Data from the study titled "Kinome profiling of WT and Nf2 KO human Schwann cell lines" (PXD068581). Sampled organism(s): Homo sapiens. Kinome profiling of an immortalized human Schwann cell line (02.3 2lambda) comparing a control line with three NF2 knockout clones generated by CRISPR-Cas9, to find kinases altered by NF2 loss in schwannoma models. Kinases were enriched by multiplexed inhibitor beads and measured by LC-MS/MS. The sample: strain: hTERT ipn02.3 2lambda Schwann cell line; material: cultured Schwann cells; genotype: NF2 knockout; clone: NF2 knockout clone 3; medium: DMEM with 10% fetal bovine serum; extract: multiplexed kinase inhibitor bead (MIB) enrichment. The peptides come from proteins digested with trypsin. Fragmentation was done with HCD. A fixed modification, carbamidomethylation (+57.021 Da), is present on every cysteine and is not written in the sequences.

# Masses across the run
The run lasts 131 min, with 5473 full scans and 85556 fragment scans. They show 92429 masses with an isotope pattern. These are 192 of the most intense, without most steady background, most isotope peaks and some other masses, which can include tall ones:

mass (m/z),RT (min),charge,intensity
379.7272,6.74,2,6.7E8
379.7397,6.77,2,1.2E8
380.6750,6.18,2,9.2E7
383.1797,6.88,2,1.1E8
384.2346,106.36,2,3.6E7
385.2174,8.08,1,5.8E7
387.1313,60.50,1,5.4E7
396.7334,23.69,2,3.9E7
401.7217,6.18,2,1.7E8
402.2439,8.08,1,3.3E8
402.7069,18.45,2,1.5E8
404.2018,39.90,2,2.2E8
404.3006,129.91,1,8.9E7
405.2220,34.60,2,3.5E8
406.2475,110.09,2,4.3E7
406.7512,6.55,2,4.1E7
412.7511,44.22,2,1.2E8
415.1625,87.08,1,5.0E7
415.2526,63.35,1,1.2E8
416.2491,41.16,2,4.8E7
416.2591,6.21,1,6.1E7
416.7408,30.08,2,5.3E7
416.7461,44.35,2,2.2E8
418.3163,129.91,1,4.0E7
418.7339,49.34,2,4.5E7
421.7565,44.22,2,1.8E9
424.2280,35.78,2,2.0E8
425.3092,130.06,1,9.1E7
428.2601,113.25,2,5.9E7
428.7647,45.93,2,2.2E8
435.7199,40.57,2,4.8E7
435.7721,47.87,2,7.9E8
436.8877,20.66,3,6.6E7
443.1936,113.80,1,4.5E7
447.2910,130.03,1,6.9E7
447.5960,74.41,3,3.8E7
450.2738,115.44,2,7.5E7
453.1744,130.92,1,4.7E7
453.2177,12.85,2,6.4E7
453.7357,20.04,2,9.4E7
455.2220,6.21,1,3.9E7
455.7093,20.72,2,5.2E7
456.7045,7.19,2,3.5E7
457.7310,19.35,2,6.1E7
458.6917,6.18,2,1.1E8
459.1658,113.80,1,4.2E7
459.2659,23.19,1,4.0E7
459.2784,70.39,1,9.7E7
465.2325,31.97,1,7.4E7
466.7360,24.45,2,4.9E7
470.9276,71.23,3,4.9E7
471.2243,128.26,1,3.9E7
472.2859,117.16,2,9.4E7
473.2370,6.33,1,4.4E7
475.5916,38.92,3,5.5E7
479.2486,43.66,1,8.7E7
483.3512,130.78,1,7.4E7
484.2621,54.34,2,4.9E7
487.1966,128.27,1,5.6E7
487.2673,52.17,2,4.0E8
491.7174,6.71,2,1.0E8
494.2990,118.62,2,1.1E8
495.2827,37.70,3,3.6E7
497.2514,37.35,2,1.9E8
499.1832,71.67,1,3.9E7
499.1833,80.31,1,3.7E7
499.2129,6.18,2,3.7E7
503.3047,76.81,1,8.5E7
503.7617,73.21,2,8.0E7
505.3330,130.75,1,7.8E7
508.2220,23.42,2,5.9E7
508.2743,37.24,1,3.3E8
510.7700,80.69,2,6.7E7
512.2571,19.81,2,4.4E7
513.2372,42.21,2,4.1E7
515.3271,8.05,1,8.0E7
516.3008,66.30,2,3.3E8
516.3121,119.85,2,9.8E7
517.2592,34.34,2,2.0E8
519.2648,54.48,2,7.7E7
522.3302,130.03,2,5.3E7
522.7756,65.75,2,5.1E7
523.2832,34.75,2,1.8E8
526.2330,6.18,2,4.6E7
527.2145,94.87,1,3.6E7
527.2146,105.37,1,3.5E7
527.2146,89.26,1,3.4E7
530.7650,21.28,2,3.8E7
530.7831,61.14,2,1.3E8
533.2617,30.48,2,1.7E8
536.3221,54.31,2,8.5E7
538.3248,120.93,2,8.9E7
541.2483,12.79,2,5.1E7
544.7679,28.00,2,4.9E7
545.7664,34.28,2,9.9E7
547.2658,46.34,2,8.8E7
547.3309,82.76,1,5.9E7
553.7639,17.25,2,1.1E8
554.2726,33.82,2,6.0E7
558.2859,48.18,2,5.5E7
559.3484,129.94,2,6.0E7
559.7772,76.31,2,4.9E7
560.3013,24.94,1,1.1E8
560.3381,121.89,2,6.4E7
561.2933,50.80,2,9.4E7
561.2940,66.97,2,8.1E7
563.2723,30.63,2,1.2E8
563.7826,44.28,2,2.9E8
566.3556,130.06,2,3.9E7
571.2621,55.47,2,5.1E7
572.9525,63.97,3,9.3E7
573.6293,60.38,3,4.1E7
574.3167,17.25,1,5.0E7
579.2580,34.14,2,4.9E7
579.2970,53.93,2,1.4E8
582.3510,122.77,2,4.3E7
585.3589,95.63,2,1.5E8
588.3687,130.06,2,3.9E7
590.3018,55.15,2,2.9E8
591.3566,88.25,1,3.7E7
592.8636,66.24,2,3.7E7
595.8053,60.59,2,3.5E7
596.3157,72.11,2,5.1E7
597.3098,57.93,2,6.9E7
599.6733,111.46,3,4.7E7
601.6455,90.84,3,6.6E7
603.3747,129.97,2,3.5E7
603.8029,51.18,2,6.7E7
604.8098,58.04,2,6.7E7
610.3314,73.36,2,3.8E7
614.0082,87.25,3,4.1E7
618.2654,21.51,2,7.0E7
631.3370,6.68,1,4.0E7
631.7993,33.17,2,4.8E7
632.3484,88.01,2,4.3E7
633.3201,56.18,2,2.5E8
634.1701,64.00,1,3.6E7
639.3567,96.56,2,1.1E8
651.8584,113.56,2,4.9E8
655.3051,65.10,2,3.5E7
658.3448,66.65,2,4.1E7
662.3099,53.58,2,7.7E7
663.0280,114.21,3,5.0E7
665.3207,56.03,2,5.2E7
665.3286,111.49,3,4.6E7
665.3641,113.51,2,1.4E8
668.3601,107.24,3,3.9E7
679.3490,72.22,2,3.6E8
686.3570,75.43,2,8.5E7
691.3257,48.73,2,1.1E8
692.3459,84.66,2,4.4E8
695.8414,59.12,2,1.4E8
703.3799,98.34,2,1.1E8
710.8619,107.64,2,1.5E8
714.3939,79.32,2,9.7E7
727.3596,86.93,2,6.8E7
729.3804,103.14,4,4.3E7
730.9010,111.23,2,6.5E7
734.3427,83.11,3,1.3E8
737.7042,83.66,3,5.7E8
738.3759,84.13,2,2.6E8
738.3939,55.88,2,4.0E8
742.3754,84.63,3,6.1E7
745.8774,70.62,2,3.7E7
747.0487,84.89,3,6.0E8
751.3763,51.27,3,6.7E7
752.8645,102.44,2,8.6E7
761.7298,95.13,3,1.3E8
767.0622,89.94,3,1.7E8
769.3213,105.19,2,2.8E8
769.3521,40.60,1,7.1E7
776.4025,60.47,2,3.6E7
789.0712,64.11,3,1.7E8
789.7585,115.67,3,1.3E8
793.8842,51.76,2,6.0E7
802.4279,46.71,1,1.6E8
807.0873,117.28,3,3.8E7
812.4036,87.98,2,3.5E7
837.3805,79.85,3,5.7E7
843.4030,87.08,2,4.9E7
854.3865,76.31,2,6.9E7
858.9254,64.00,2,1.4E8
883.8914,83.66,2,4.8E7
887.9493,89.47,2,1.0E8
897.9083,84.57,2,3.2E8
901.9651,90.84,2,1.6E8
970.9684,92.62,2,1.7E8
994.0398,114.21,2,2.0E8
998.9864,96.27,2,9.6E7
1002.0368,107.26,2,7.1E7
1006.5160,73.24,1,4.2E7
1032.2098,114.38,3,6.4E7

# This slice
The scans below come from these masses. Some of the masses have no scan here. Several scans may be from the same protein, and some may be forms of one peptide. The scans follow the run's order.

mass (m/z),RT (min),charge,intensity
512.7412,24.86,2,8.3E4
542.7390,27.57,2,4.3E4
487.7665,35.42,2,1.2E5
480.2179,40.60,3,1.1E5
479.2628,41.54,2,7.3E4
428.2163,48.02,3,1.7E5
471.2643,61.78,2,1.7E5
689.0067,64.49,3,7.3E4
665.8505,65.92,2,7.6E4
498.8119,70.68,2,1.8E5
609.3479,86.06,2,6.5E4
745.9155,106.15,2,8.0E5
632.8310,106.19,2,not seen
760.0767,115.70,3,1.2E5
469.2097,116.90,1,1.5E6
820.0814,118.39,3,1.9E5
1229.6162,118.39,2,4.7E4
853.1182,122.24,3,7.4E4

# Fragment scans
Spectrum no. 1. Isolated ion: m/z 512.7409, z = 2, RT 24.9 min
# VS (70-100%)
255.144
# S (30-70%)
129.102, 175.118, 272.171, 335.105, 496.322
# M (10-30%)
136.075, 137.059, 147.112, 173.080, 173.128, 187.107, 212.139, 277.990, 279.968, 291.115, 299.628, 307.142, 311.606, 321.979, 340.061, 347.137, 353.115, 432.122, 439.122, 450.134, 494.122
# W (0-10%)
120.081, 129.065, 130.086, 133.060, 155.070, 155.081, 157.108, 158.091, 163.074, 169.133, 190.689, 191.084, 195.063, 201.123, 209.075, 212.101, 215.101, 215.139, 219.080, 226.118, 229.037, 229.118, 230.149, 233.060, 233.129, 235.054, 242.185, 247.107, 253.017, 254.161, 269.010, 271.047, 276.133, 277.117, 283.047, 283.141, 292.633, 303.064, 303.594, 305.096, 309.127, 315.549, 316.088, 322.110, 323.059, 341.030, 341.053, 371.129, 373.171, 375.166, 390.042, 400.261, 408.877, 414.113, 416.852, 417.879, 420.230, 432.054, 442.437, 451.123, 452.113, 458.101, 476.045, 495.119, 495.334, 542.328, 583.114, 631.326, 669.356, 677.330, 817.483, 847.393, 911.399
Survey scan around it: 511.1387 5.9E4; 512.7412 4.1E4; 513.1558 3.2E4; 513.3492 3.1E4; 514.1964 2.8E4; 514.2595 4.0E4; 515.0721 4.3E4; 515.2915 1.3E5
Peptide call: LSM(ox)EQICK [90%]
From: Serine/threonine-protein kinase SIK3 (SIK3, Q9Y2K2)
Explained peaks: y1 147.112 | y2 307.142 | y3 420.230 | y5 677.330 | y7 911.399 | b2 201.123 | y1-H2O 129.102 | y1-NH3 130.086 | y7-CH4SO 847.393 | a2 173.128

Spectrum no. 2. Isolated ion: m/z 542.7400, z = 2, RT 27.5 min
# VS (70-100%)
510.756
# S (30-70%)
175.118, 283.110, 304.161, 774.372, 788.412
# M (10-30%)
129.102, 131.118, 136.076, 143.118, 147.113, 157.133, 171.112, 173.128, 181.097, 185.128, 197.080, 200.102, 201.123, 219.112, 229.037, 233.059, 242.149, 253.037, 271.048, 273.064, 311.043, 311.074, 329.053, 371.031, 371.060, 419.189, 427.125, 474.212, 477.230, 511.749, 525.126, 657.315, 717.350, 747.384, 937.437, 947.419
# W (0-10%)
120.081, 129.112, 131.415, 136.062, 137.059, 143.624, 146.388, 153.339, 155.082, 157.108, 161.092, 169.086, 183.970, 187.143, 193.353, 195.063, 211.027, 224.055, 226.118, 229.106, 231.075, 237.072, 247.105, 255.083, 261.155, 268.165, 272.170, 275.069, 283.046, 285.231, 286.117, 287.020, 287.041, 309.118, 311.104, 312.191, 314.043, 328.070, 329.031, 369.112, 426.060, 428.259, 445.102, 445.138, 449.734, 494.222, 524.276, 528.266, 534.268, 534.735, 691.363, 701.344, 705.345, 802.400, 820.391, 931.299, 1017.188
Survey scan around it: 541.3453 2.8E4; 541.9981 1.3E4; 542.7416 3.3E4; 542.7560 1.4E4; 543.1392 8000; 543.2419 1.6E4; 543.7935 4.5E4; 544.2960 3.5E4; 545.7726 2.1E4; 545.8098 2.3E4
Peptide call: M(ox)YGGQIDER [99%]
From: Serine/threonine-protein kinase SIK3 (SIK3, Q9Y2K2)
Explained peaks: y1 175.118 | y2 304.161 | y3 419.189 | y6 717.350 | y7 774.372 | y8 937.437 | b2 311.104 | y1-H2O 157.108 | b2-CH4SO 247.105 | a2 283.110 | immonium R 129.112 | immonium Y 136.076

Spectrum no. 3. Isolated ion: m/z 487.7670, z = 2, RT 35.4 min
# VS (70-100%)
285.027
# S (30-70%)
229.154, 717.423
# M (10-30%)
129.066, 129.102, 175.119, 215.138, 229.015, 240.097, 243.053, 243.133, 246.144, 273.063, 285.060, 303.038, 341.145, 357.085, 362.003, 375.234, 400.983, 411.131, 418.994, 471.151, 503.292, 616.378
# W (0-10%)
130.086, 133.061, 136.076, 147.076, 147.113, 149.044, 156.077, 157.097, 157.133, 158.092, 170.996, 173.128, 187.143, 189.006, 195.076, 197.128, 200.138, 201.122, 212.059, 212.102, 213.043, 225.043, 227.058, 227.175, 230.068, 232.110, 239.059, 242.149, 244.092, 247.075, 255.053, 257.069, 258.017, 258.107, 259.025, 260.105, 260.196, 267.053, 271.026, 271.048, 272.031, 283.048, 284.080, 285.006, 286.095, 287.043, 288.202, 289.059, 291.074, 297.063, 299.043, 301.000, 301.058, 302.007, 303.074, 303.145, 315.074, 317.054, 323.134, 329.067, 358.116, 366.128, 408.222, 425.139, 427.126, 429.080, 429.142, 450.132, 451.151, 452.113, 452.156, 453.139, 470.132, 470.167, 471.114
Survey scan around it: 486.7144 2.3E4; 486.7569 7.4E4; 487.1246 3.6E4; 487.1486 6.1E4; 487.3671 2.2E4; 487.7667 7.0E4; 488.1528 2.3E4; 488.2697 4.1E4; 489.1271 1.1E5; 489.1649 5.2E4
Peptide call: EQTLQSLR [99%]
From: Serine/threonine-protein kinase SIK3 (SIK3, Q9Y2K2)
Explained peaks: y1 175.119 | y2 288.202 | y3 375.234 | y4 503.292 | y5 616.378 | y6 717.423 | b2 258.107 | y1-NH3 158.092 | b2-H2O 240.097 | b3-H2O 341.145

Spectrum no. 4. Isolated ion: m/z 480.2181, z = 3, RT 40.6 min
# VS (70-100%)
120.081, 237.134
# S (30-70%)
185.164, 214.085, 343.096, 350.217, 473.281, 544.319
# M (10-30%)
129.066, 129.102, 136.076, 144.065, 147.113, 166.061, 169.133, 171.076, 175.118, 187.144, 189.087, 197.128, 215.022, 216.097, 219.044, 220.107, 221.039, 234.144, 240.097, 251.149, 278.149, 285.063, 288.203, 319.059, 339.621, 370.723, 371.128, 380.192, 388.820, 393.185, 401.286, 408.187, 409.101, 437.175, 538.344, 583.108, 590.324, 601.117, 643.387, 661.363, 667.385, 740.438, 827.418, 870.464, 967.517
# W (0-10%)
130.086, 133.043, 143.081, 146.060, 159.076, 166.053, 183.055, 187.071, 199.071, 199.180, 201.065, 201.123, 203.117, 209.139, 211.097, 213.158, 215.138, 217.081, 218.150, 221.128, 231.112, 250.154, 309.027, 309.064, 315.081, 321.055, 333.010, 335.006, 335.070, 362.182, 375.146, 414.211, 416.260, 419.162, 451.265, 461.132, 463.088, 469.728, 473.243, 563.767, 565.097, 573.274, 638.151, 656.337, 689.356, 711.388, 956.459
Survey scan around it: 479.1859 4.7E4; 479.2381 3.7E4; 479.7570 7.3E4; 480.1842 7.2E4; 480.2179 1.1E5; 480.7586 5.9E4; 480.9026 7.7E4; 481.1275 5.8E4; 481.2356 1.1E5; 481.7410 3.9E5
Peptide call: FM(ox)STECEHLIR [90%]
From: Serine/threonine-protein kinase SIK3 (SIK3, Q9Y2K2)
Explained peaks: y1 175.118 | y2 288.203 | y3 401.286 | y4 538.344 | y5 667.385 | y6 827.418 | y6(2+) 414.211 | y7 956.459 | y7-H2O(2+) 469.728 | y9-H2O(2+) 563.767 | b2-CH4SO 231.112 | immonium F 120.081 | immonium C(cam) 133.043

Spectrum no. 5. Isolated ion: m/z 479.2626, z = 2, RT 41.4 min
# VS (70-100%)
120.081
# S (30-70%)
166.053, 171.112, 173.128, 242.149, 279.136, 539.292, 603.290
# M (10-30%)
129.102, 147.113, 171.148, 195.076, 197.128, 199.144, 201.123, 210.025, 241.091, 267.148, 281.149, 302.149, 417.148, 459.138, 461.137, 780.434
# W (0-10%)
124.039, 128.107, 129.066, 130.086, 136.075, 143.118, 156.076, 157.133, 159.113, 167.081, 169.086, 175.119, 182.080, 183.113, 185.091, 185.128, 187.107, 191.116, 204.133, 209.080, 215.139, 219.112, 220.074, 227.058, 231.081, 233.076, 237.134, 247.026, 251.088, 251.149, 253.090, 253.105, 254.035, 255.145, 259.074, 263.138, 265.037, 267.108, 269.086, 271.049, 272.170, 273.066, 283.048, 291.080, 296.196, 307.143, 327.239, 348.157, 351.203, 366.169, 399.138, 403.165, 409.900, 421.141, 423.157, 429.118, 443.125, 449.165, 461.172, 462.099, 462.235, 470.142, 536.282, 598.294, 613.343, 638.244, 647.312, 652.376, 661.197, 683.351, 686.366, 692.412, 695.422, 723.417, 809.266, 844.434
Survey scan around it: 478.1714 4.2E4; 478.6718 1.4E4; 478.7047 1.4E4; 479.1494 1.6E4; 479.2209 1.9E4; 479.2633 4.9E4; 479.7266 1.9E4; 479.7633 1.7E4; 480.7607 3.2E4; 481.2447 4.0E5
Peptide call: LGALPSM(ox)PR [99%]
From: Serine/threonine-protein kinase SIK3 (SIK3, Q9Y2K2)
Explained peaks: y1 175.119 | y2 272.170 | y5 603.290 | y5(2+) 302.149 | y8 844.434 | b2 171.112 | b3 242.149 | y2-NH3 255.145 | y5-CH4SO 539.292 | y6-CH4SO 652.376 | y7-CH4SO 723.417 | y8-CH4SO 780.434 | a2 143.118

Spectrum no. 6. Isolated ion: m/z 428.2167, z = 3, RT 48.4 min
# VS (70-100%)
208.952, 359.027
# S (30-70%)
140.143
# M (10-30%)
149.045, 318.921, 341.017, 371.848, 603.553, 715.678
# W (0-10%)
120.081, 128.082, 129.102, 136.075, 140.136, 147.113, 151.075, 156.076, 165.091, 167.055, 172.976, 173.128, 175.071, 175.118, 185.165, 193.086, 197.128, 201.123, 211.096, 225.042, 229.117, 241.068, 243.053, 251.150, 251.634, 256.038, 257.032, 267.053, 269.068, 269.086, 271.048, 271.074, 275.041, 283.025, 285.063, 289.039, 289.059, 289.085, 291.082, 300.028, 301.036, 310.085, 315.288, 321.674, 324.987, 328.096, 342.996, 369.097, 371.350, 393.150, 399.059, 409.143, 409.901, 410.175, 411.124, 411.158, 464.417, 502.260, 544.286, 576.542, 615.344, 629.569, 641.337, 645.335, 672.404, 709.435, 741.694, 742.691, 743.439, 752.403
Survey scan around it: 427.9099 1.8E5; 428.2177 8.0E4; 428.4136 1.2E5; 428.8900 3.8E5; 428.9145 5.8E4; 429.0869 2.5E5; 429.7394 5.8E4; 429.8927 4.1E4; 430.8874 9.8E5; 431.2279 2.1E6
Peptide call: DSNTLHLPTER [90%]
From: Serine/threonine-protein kinase SIK3 (SIK3, Q9Y2K2)
Explained peaks: y1 175.118 | y4 502.260 | y4(2+) 251.634 | y5 615.344 | y6 752.403 | a2 175.071

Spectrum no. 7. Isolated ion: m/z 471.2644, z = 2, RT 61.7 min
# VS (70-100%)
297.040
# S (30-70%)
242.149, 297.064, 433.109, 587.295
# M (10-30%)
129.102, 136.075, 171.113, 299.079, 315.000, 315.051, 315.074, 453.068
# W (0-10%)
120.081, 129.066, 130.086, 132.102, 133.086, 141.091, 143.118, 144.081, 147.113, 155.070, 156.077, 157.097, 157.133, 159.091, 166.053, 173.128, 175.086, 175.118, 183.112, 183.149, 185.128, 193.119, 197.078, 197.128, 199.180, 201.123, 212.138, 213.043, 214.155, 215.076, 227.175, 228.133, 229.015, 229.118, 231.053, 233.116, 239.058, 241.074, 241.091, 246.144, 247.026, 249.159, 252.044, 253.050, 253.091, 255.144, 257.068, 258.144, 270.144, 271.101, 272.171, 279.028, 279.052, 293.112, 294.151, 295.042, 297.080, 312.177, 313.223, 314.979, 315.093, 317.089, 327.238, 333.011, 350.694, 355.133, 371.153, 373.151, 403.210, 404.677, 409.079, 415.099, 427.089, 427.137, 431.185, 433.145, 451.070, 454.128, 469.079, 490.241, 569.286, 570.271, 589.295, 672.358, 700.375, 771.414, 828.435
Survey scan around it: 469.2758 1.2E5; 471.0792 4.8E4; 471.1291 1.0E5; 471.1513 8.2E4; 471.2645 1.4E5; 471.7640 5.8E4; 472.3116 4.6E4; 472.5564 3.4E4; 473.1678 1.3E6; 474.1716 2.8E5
Relative to scan 5, the neutral mass is about 16.00 Da lighter. Recurring here: that scan's b2, b3, y1 and y2. Moved by the same mass, divided by the ion's charge: that scan's y5 to 587.295, y5(2+) to 294.151, y8 to 828.435.
Peptide call: LGALPSMPR [99%]
From: Serine/threonine-protein kinase SIK3 (SIK3, Q9Y2K2)
Explained peaks: y1 175.118 | y2 272.171 | y3 403.210 | y4 490.241 | y5 587.295 | y5(2+) 294.151 | y6 700.375 | y6(2+) 350.694 | y7 771.414 | y8 828.435 | b2 171.113 | b3 242.149 | y2-NH3 255.144 | y5-H2O 569.286 | y5-NH3 570.271 | a2 143.118 | a3 214.155

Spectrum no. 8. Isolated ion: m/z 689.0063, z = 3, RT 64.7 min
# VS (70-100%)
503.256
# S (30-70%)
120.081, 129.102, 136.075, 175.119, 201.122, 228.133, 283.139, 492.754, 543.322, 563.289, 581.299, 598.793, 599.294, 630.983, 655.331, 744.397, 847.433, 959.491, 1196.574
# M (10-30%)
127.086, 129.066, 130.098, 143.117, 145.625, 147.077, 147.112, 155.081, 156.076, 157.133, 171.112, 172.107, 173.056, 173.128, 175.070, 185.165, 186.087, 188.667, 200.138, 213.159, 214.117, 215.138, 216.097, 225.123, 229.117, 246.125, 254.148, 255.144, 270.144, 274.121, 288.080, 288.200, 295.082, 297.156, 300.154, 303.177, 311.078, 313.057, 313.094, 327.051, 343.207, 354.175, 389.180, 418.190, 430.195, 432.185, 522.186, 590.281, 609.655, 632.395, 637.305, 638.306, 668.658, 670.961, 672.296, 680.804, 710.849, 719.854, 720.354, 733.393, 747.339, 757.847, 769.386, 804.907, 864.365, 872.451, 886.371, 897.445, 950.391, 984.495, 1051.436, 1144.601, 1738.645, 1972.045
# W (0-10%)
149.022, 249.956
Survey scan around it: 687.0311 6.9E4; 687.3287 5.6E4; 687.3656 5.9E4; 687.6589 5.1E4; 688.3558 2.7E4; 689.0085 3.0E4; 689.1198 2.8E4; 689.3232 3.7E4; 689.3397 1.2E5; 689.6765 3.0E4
Peptide call: SSPGQAVELPDHNGLGYPAR [99%]
From: Serine/threonine-protein kinase SIK3 (SIK3, Q9Y2K2)
Explained peaks: y1 175.119 | y3 343.207 | y3(2+) 172.107 | y5 563.289 | y7 733.393 | y8 847.433 | y9 984.495 | y9(2+) 492.754 | y11 1196.574 | y11(2+) 598.793 | y12(2+) 655.331 | y13(2+) 719.854 | y14(2+) 769.386 | y15(2+) 804.907 | y17(2+) 897.445 | y18(3+) 630.983 | b2 175.070 | y11-NH3(2+) 590.281 | y13-H2O(2+) 710.849 | a2 147.077 | internal GLG 228.133 | internal PGQ 283.139 | internal AVE 300.154 | internal PGQA 354.175 | internal GYPA 389.180 | immonium Y 136.075 | y11(2+) isotope 599.294 | y13(2+) isotope 720.354

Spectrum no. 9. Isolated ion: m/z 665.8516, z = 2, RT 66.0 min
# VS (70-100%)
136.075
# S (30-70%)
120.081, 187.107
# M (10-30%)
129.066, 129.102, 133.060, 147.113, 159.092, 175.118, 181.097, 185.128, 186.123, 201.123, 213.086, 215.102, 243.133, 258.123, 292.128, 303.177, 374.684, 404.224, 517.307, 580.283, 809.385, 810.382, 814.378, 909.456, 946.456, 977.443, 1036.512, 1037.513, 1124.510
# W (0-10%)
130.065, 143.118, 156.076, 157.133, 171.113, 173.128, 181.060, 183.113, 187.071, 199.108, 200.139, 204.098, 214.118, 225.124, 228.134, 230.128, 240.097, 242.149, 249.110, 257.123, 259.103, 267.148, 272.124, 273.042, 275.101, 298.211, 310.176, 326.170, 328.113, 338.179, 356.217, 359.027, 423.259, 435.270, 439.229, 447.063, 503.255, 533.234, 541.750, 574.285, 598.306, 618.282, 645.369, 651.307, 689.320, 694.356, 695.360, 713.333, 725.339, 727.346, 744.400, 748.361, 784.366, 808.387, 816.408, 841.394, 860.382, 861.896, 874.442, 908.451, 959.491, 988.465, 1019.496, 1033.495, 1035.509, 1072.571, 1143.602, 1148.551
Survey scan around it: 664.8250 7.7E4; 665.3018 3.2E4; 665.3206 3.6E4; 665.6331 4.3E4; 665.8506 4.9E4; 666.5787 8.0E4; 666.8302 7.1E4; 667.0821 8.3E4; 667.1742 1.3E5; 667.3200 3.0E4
Peptide call: ALLSPTPPDYTR [85%]
From: Serine/threonine-protein kinase SIK3 (SIK3, Q9Y2K2)
Explained peaks: y1 175.118 | y3 439.229 | y5 651.307 | y6 748.361 | y6(2+) 374.684 | y8 946.456 | y9 1033.495 | b2 185.128 | b3 298.211 | a2 157.133 | immonium Y 136.075

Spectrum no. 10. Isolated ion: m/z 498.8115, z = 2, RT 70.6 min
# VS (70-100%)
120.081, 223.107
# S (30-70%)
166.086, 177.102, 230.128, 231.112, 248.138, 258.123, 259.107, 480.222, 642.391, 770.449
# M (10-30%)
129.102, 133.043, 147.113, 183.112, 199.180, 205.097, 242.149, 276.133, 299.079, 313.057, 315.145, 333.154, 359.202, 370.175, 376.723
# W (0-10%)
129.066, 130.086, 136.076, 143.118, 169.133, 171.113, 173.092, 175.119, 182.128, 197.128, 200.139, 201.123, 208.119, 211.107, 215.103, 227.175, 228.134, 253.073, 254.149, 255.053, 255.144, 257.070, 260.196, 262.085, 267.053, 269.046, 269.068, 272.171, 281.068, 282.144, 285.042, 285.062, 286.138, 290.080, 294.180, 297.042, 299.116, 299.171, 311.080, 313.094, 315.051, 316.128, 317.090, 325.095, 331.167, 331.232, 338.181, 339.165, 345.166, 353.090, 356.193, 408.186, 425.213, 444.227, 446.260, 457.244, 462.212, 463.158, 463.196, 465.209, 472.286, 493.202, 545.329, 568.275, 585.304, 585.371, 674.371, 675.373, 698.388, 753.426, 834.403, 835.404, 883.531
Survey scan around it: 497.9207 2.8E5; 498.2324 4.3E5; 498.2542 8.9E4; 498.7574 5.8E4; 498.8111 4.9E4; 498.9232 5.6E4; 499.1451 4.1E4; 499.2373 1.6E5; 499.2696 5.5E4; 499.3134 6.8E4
Peptide call: ILQGLLSPR [90%]
From: Serine/threonine-protein kinase SIK3 (SIK3, Q9Y2K2)
Explained peaks: y1 175.119 | y2 272.171 | y3 359.202 | y4 472.286 | y5 585.371 | y6 642.391 | y7 770.449 | y8 883.531 | b2 227.175 | y2-NH3 255.144 | y4-NH3(2+) 228.134 | y7-NH3 753.426 | y7-H2O(2+) 376.723 | a2 199.180

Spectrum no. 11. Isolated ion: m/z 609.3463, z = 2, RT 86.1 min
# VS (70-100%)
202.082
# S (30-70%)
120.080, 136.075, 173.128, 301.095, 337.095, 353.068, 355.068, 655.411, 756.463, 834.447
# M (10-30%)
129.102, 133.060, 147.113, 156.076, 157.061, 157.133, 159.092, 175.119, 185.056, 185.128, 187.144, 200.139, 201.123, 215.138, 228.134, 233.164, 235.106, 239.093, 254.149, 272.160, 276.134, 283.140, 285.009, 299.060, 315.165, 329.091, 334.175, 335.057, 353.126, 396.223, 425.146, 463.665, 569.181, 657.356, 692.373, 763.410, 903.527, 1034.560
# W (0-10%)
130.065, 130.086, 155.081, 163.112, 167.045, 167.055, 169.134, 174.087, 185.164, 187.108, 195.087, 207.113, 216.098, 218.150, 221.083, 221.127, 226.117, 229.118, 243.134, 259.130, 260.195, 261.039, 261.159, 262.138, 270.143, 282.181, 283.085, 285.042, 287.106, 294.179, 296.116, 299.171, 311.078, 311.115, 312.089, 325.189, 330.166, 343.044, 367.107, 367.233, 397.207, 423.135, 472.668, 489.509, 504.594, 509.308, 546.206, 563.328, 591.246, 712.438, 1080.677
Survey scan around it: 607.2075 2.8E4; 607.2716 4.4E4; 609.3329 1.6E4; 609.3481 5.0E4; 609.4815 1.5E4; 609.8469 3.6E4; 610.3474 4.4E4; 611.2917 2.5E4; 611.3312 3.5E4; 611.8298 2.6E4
Peptide call: SNLFTPGQLLK [99%]
From: Serine/threonine-protein kinase SIK3 (SIK3, Q9Y2K2)
Explained peaks: y1 147.113 | y2 260.195 | y6 655.411 | y7 756.463 | y8 903.527 | b2 202.082 | b3 315.165 | y1-H2O 129.102 | y1-NH3 130.086 | b2-NH3 185.056 | a2 174.087 | internal PGQ 283.140 | internal GQL 299.171 | internal PGQL 396.223 | internal PGQLL 509.308 | immonium F 120.080

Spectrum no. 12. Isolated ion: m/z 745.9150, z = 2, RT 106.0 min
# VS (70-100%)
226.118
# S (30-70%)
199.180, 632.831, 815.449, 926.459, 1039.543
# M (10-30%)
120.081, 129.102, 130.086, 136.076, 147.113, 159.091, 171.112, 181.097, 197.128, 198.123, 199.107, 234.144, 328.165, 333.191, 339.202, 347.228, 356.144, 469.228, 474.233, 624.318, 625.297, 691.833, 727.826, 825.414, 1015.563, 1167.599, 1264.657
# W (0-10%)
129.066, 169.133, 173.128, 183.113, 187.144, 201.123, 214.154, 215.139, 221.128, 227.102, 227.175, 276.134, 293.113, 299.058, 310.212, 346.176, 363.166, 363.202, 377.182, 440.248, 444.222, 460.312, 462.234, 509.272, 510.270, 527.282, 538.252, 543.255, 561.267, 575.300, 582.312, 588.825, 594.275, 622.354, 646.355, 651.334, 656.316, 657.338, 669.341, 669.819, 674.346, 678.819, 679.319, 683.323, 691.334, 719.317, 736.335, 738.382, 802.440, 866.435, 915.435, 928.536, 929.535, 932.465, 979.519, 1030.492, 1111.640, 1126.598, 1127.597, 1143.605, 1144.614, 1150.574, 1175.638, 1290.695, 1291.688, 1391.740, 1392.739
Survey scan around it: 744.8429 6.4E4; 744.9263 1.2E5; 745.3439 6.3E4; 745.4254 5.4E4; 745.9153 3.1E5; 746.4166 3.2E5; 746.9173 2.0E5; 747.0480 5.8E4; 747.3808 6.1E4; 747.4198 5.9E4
Peptide call: LIPQITSIYEWK [99%]
From: Protein CutA (CUTA, O60888)
Explained peaks: y1 147.113 | y2 333.191 | y3 462.234 | y4 625.297 | y5 738.382 | y6 825.414 | y7 926.459 | y8 1039.543 | y9 1167.599 | y10 1264.657 | y10(2+) 632.831 | b2 227.175 | y1-H2O 129.102 | y1-NH3 130.086 | y3-H2O 444.222 | y9-NH3 1150.574 | y9-H2O(2+) 575.300 | y10-NH3(2+) 624.318 | a2 199.180 | internal IPQ 339.202 | internal PQIT 440.248 | internal PQITS 527.282 | immonium Y 136.076 | immonium W 159.091

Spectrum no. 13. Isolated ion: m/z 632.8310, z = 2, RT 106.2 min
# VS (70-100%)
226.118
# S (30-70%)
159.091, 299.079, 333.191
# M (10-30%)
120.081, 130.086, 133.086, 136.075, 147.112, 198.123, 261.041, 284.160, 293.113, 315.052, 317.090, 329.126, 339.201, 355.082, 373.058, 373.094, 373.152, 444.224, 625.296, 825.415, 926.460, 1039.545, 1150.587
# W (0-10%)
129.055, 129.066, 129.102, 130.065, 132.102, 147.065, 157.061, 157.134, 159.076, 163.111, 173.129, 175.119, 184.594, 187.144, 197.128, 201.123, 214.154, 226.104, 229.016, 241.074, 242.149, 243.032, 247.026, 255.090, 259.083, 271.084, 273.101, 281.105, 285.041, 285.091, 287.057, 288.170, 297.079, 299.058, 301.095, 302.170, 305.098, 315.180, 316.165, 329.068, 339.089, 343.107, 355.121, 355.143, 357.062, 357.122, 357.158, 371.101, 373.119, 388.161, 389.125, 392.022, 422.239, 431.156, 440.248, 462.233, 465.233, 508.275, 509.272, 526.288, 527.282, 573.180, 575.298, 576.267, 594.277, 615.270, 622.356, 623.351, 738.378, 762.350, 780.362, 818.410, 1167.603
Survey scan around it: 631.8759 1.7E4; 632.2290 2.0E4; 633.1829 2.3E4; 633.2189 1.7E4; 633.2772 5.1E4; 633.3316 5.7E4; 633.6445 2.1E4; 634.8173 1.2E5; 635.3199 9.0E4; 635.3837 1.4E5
Against scan 12, this peptide measures about 226.17 Da lighter. Shared peaks include scan 12's y2, y3, y4, y5, y6, y7, y8 and y9.
Peptide call: PQITSIYEWK [99%]
From: Protein CutA (CUTA, O60888)
Explained peaks: y1 147.112 | y2 333.191 | y3 462.233 | y4 625.296 | y5 738.378 | y6 825.415 | y7 926.460 | y8 1039.545 | y9 1167.603 | b2 226.118 | b3 339.201 | b4 440.248 | b5 527.282 | y1-H2O 129.102 | y1-NH3 130.086 | y2-H2O 315.180 | y2-NH3 316.165 | y3-H2O 444.224 | y9-H2O(2+) 575.298 | b4-H2O 422.239 | b5-H2O 509.272 | b6-H2O 622.356 | a2 198.123 | internal SI-CO 173.129 | internal SI 201.123 | internal QI-CO 214.154 | internal QI 242.149 | internal ITS-H2O 284.160 | internal YE 293.113 | internal ITS 302.170 | internal TSIY 465.233 | immonium Y 136.075 | immonium W 159.091

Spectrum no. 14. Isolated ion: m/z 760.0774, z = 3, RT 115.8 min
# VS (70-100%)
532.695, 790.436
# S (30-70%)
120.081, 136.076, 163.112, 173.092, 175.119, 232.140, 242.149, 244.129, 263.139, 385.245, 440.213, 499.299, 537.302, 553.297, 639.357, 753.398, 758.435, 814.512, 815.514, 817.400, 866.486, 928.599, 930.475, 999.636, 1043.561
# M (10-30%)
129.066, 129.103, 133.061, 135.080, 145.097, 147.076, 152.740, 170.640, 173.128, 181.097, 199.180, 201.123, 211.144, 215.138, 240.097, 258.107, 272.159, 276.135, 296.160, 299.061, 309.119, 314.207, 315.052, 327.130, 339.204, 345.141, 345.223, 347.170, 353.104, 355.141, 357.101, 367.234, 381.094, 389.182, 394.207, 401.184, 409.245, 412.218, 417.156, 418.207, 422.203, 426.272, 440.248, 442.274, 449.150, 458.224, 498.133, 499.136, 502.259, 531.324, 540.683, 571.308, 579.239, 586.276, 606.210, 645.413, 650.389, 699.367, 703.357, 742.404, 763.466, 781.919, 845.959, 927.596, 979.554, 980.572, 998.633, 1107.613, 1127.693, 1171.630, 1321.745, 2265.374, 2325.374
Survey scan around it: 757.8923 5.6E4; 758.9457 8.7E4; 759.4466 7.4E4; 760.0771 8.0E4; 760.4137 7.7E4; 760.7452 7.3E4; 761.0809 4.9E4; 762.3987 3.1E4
Peptide call: EQSLLQPPTLQLLNGM(ox)GPLGR [99%]
From: Serine/threonine-protein kinase SIK3 (SIK3, Q9Y2K2)
Explained peaks: y1 175.119 | y2 232.140 | y3 345.223 | y4 442.274 | y5 499.299 | y7 703.357 | y8 817.400 | y9 930.475 | y10 1043.561 | y11 1171.630 | y15(2+) 790.436 | b2 258.107 | b3 345.141 | b4 458.224 | b5 571.308 | b6 699.367 | b10 1107.613 | y7-CH4SO 639.357 | y8-CH4SO 753.398 | y9-CH4SO 866.486 | y15-CH4SO(2+) 758.435 | y15-NH3(2+) 781.919 | y16-NH3(2+) 845.959 | b2-H2O 240.097 | b3-H2O 327.130 | b4-H2O 440.213 | b5-H2O 553.297 | internal PPT 296.160 | internal SLL 314.207 | internal LQP 339.204 | internal PPTL 409.245 | internal PTLQ 440.248 | internal PPTLQ 537.302 | internal PPTLQL 650.389
Another precursor seems to contribute: TAAFQALGLLSVAVR (2+, m/z 758.95): b2 173.092 | b3 244.129 | y5 531.324 | y8 814.512 | y9 927.596 | y10 998.633

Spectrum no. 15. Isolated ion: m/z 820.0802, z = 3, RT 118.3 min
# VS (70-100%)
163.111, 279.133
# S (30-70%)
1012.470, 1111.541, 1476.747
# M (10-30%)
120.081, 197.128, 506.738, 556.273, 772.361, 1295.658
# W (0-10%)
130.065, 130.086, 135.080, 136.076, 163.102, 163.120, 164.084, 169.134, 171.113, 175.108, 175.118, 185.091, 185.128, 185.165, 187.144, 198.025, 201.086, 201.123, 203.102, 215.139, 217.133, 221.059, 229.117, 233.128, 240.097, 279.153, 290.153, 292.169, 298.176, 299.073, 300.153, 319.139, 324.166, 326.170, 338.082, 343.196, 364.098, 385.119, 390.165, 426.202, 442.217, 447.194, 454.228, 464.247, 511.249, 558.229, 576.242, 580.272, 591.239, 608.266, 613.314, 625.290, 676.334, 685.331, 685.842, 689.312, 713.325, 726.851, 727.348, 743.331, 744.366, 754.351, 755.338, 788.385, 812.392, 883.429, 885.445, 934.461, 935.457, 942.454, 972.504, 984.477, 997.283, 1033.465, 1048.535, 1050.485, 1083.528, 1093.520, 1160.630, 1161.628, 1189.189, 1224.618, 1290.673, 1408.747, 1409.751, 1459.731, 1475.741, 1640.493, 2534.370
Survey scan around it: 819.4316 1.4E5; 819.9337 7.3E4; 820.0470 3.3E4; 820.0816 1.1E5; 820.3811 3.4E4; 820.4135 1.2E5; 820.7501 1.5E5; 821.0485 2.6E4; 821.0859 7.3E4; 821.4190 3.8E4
Peptide call: SVHPYEVAEVIALPVEQGNFPY [99%]
From: Protein CutA (CUTA, O60888)
Explained peaks: y2 279.133 | y3 426.202 | y9 1050.485 | b3 324.166 | b6 713.325 | b7 812.392 | b8 883.429 | b8(2+) 442.217 | b9 1012.470 | b9(2+) 506.738 | b10 1111.541 | b10(2+) 556.273 | b11 1224.618 | b12 1295.658 | b13 1408.747 | y9-NH3 1033.465 | b10-H2O 1093.520 | a6 685.331 | a9 984.477 | internal EVA 300.153 | internal GNF 319.139 | internal PVE 326.170 | internal PYE 390.165 | internal QGNF 447.194 | internal PVEQ 454.228 | internal PVEQG 511.249 | internal PVEQGN 625.290 | internal PYEVAE 689.312 | immonium F 120.081 | immonium Y 136.076 | b13 isotope 1409.751

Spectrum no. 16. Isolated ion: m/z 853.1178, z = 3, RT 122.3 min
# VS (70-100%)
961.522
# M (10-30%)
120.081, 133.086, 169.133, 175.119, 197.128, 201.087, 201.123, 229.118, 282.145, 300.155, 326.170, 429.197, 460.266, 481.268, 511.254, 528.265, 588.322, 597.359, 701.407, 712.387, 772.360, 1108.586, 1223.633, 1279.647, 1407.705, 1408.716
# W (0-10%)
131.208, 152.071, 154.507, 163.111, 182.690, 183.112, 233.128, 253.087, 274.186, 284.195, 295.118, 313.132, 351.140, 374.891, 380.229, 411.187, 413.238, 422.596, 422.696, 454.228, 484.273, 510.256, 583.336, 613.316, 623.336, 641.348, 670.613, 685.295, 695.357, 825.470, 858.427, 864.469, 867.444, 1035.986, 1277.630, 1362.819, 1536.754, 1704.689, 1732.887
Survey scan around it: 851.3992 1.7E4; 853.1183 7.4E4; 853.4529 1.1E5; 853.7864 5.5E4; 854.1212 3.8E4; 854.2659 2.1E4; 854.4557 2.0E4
Peptide call: EVAEVIALPVEQGNFPYLQWVR [99%]
From: Protein CutA (CUTA, O60888)
Explained peaks: y1 175.119 | y2 274.186 | y3 460.266 | y4 588.322 | y5 701.407 | y6 864.469 | y7 961.522 | y7(2+) 481.268 | y8 1108.586 | y10 1279.647 | y11 1407.705 | y12 1536.754 | y14 1732.887 | b2 229.118 | b3 300.155 | b4 429.197 | b5 528.265 | b6 641.348 | b7 712.387 | b8 825.470 | y14-NH3(2+) 858.427 | b3-H2O 282.145 | b4-H2O 411.187 | b5-H2O 510.256 | b6-H2O 623.336 | a2 201.123 | internal PV-CO 169.133 | internal PV 197.128 | internal AE 201.087 | internal VIA 284.195 | internal PVE 326.170 | internal AEVI 413.238 | internal PVEQ 454.228 | internal PVEQG 511.254 | immonium F 120.081 | y11 isotope 1408.716

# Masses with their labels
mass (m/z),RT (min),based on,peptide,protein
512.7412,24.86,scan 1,LSM(ox)EQICK,SIK3
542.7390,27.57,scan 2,M(ox)YGGQIDER,SIK3
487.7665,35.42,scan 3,EQTLQSLR,SIK3
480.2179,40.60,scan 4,FM(ox)STECEHLIR,SIK3
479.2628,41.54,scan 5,LGALPSM(ox)PR,SIK3
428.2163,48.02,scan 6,DSNTLHLPTER,SIK3
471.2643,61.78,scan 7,LGALPSMPR,SIK3
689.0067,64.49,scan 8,SSPGQAVELPDHNGLGYPAR,SIK3
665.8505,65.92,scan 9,ALLSPTPPDYTR,SIK3
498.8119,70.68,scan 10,ILQGLLSPR,SIK3
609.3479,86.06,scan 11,SNLFTPGQLLK,SIK3
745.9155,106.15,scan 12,LIPQITSIYEWK,CUTA
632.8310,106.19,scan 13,PQITSIYEWK,CUTA
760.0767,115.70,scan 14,EQSLLQPPTLQLLNGM(ox)GPLGR,SIK3
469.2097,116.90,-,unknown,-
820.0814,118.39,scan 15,SVHPYEVAEVIALPVEQGNFPY,CUTA
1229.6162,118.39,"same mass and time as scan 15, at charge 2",SVHPYEVAEVIALPVEQGNFPY,CUTA
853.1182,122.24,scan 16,EVAEVIALPVEQGNFPYLQWVR,CUTA

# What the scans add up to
- Scans 1, 2, 3, 4, 5, 6, 7, 8, 9, 10, 11 and 14: 11 peptides of Serine/threonine-protein kinase SIK3 (SIK3, Q9Y2K2). These scans cover residues 210-220, 285-295, 306-313, 361-368, 394-402, 528-548, 608-618, 661-669, 950-961, 968-976 and 1181-1200 of its 1321 residues.
- Scans 12, 13, 15 and 16: 4 peptides of Protein CutA (CUTA, O60888). These scans cover residues 99-110 and 139-165 of its 179 residues.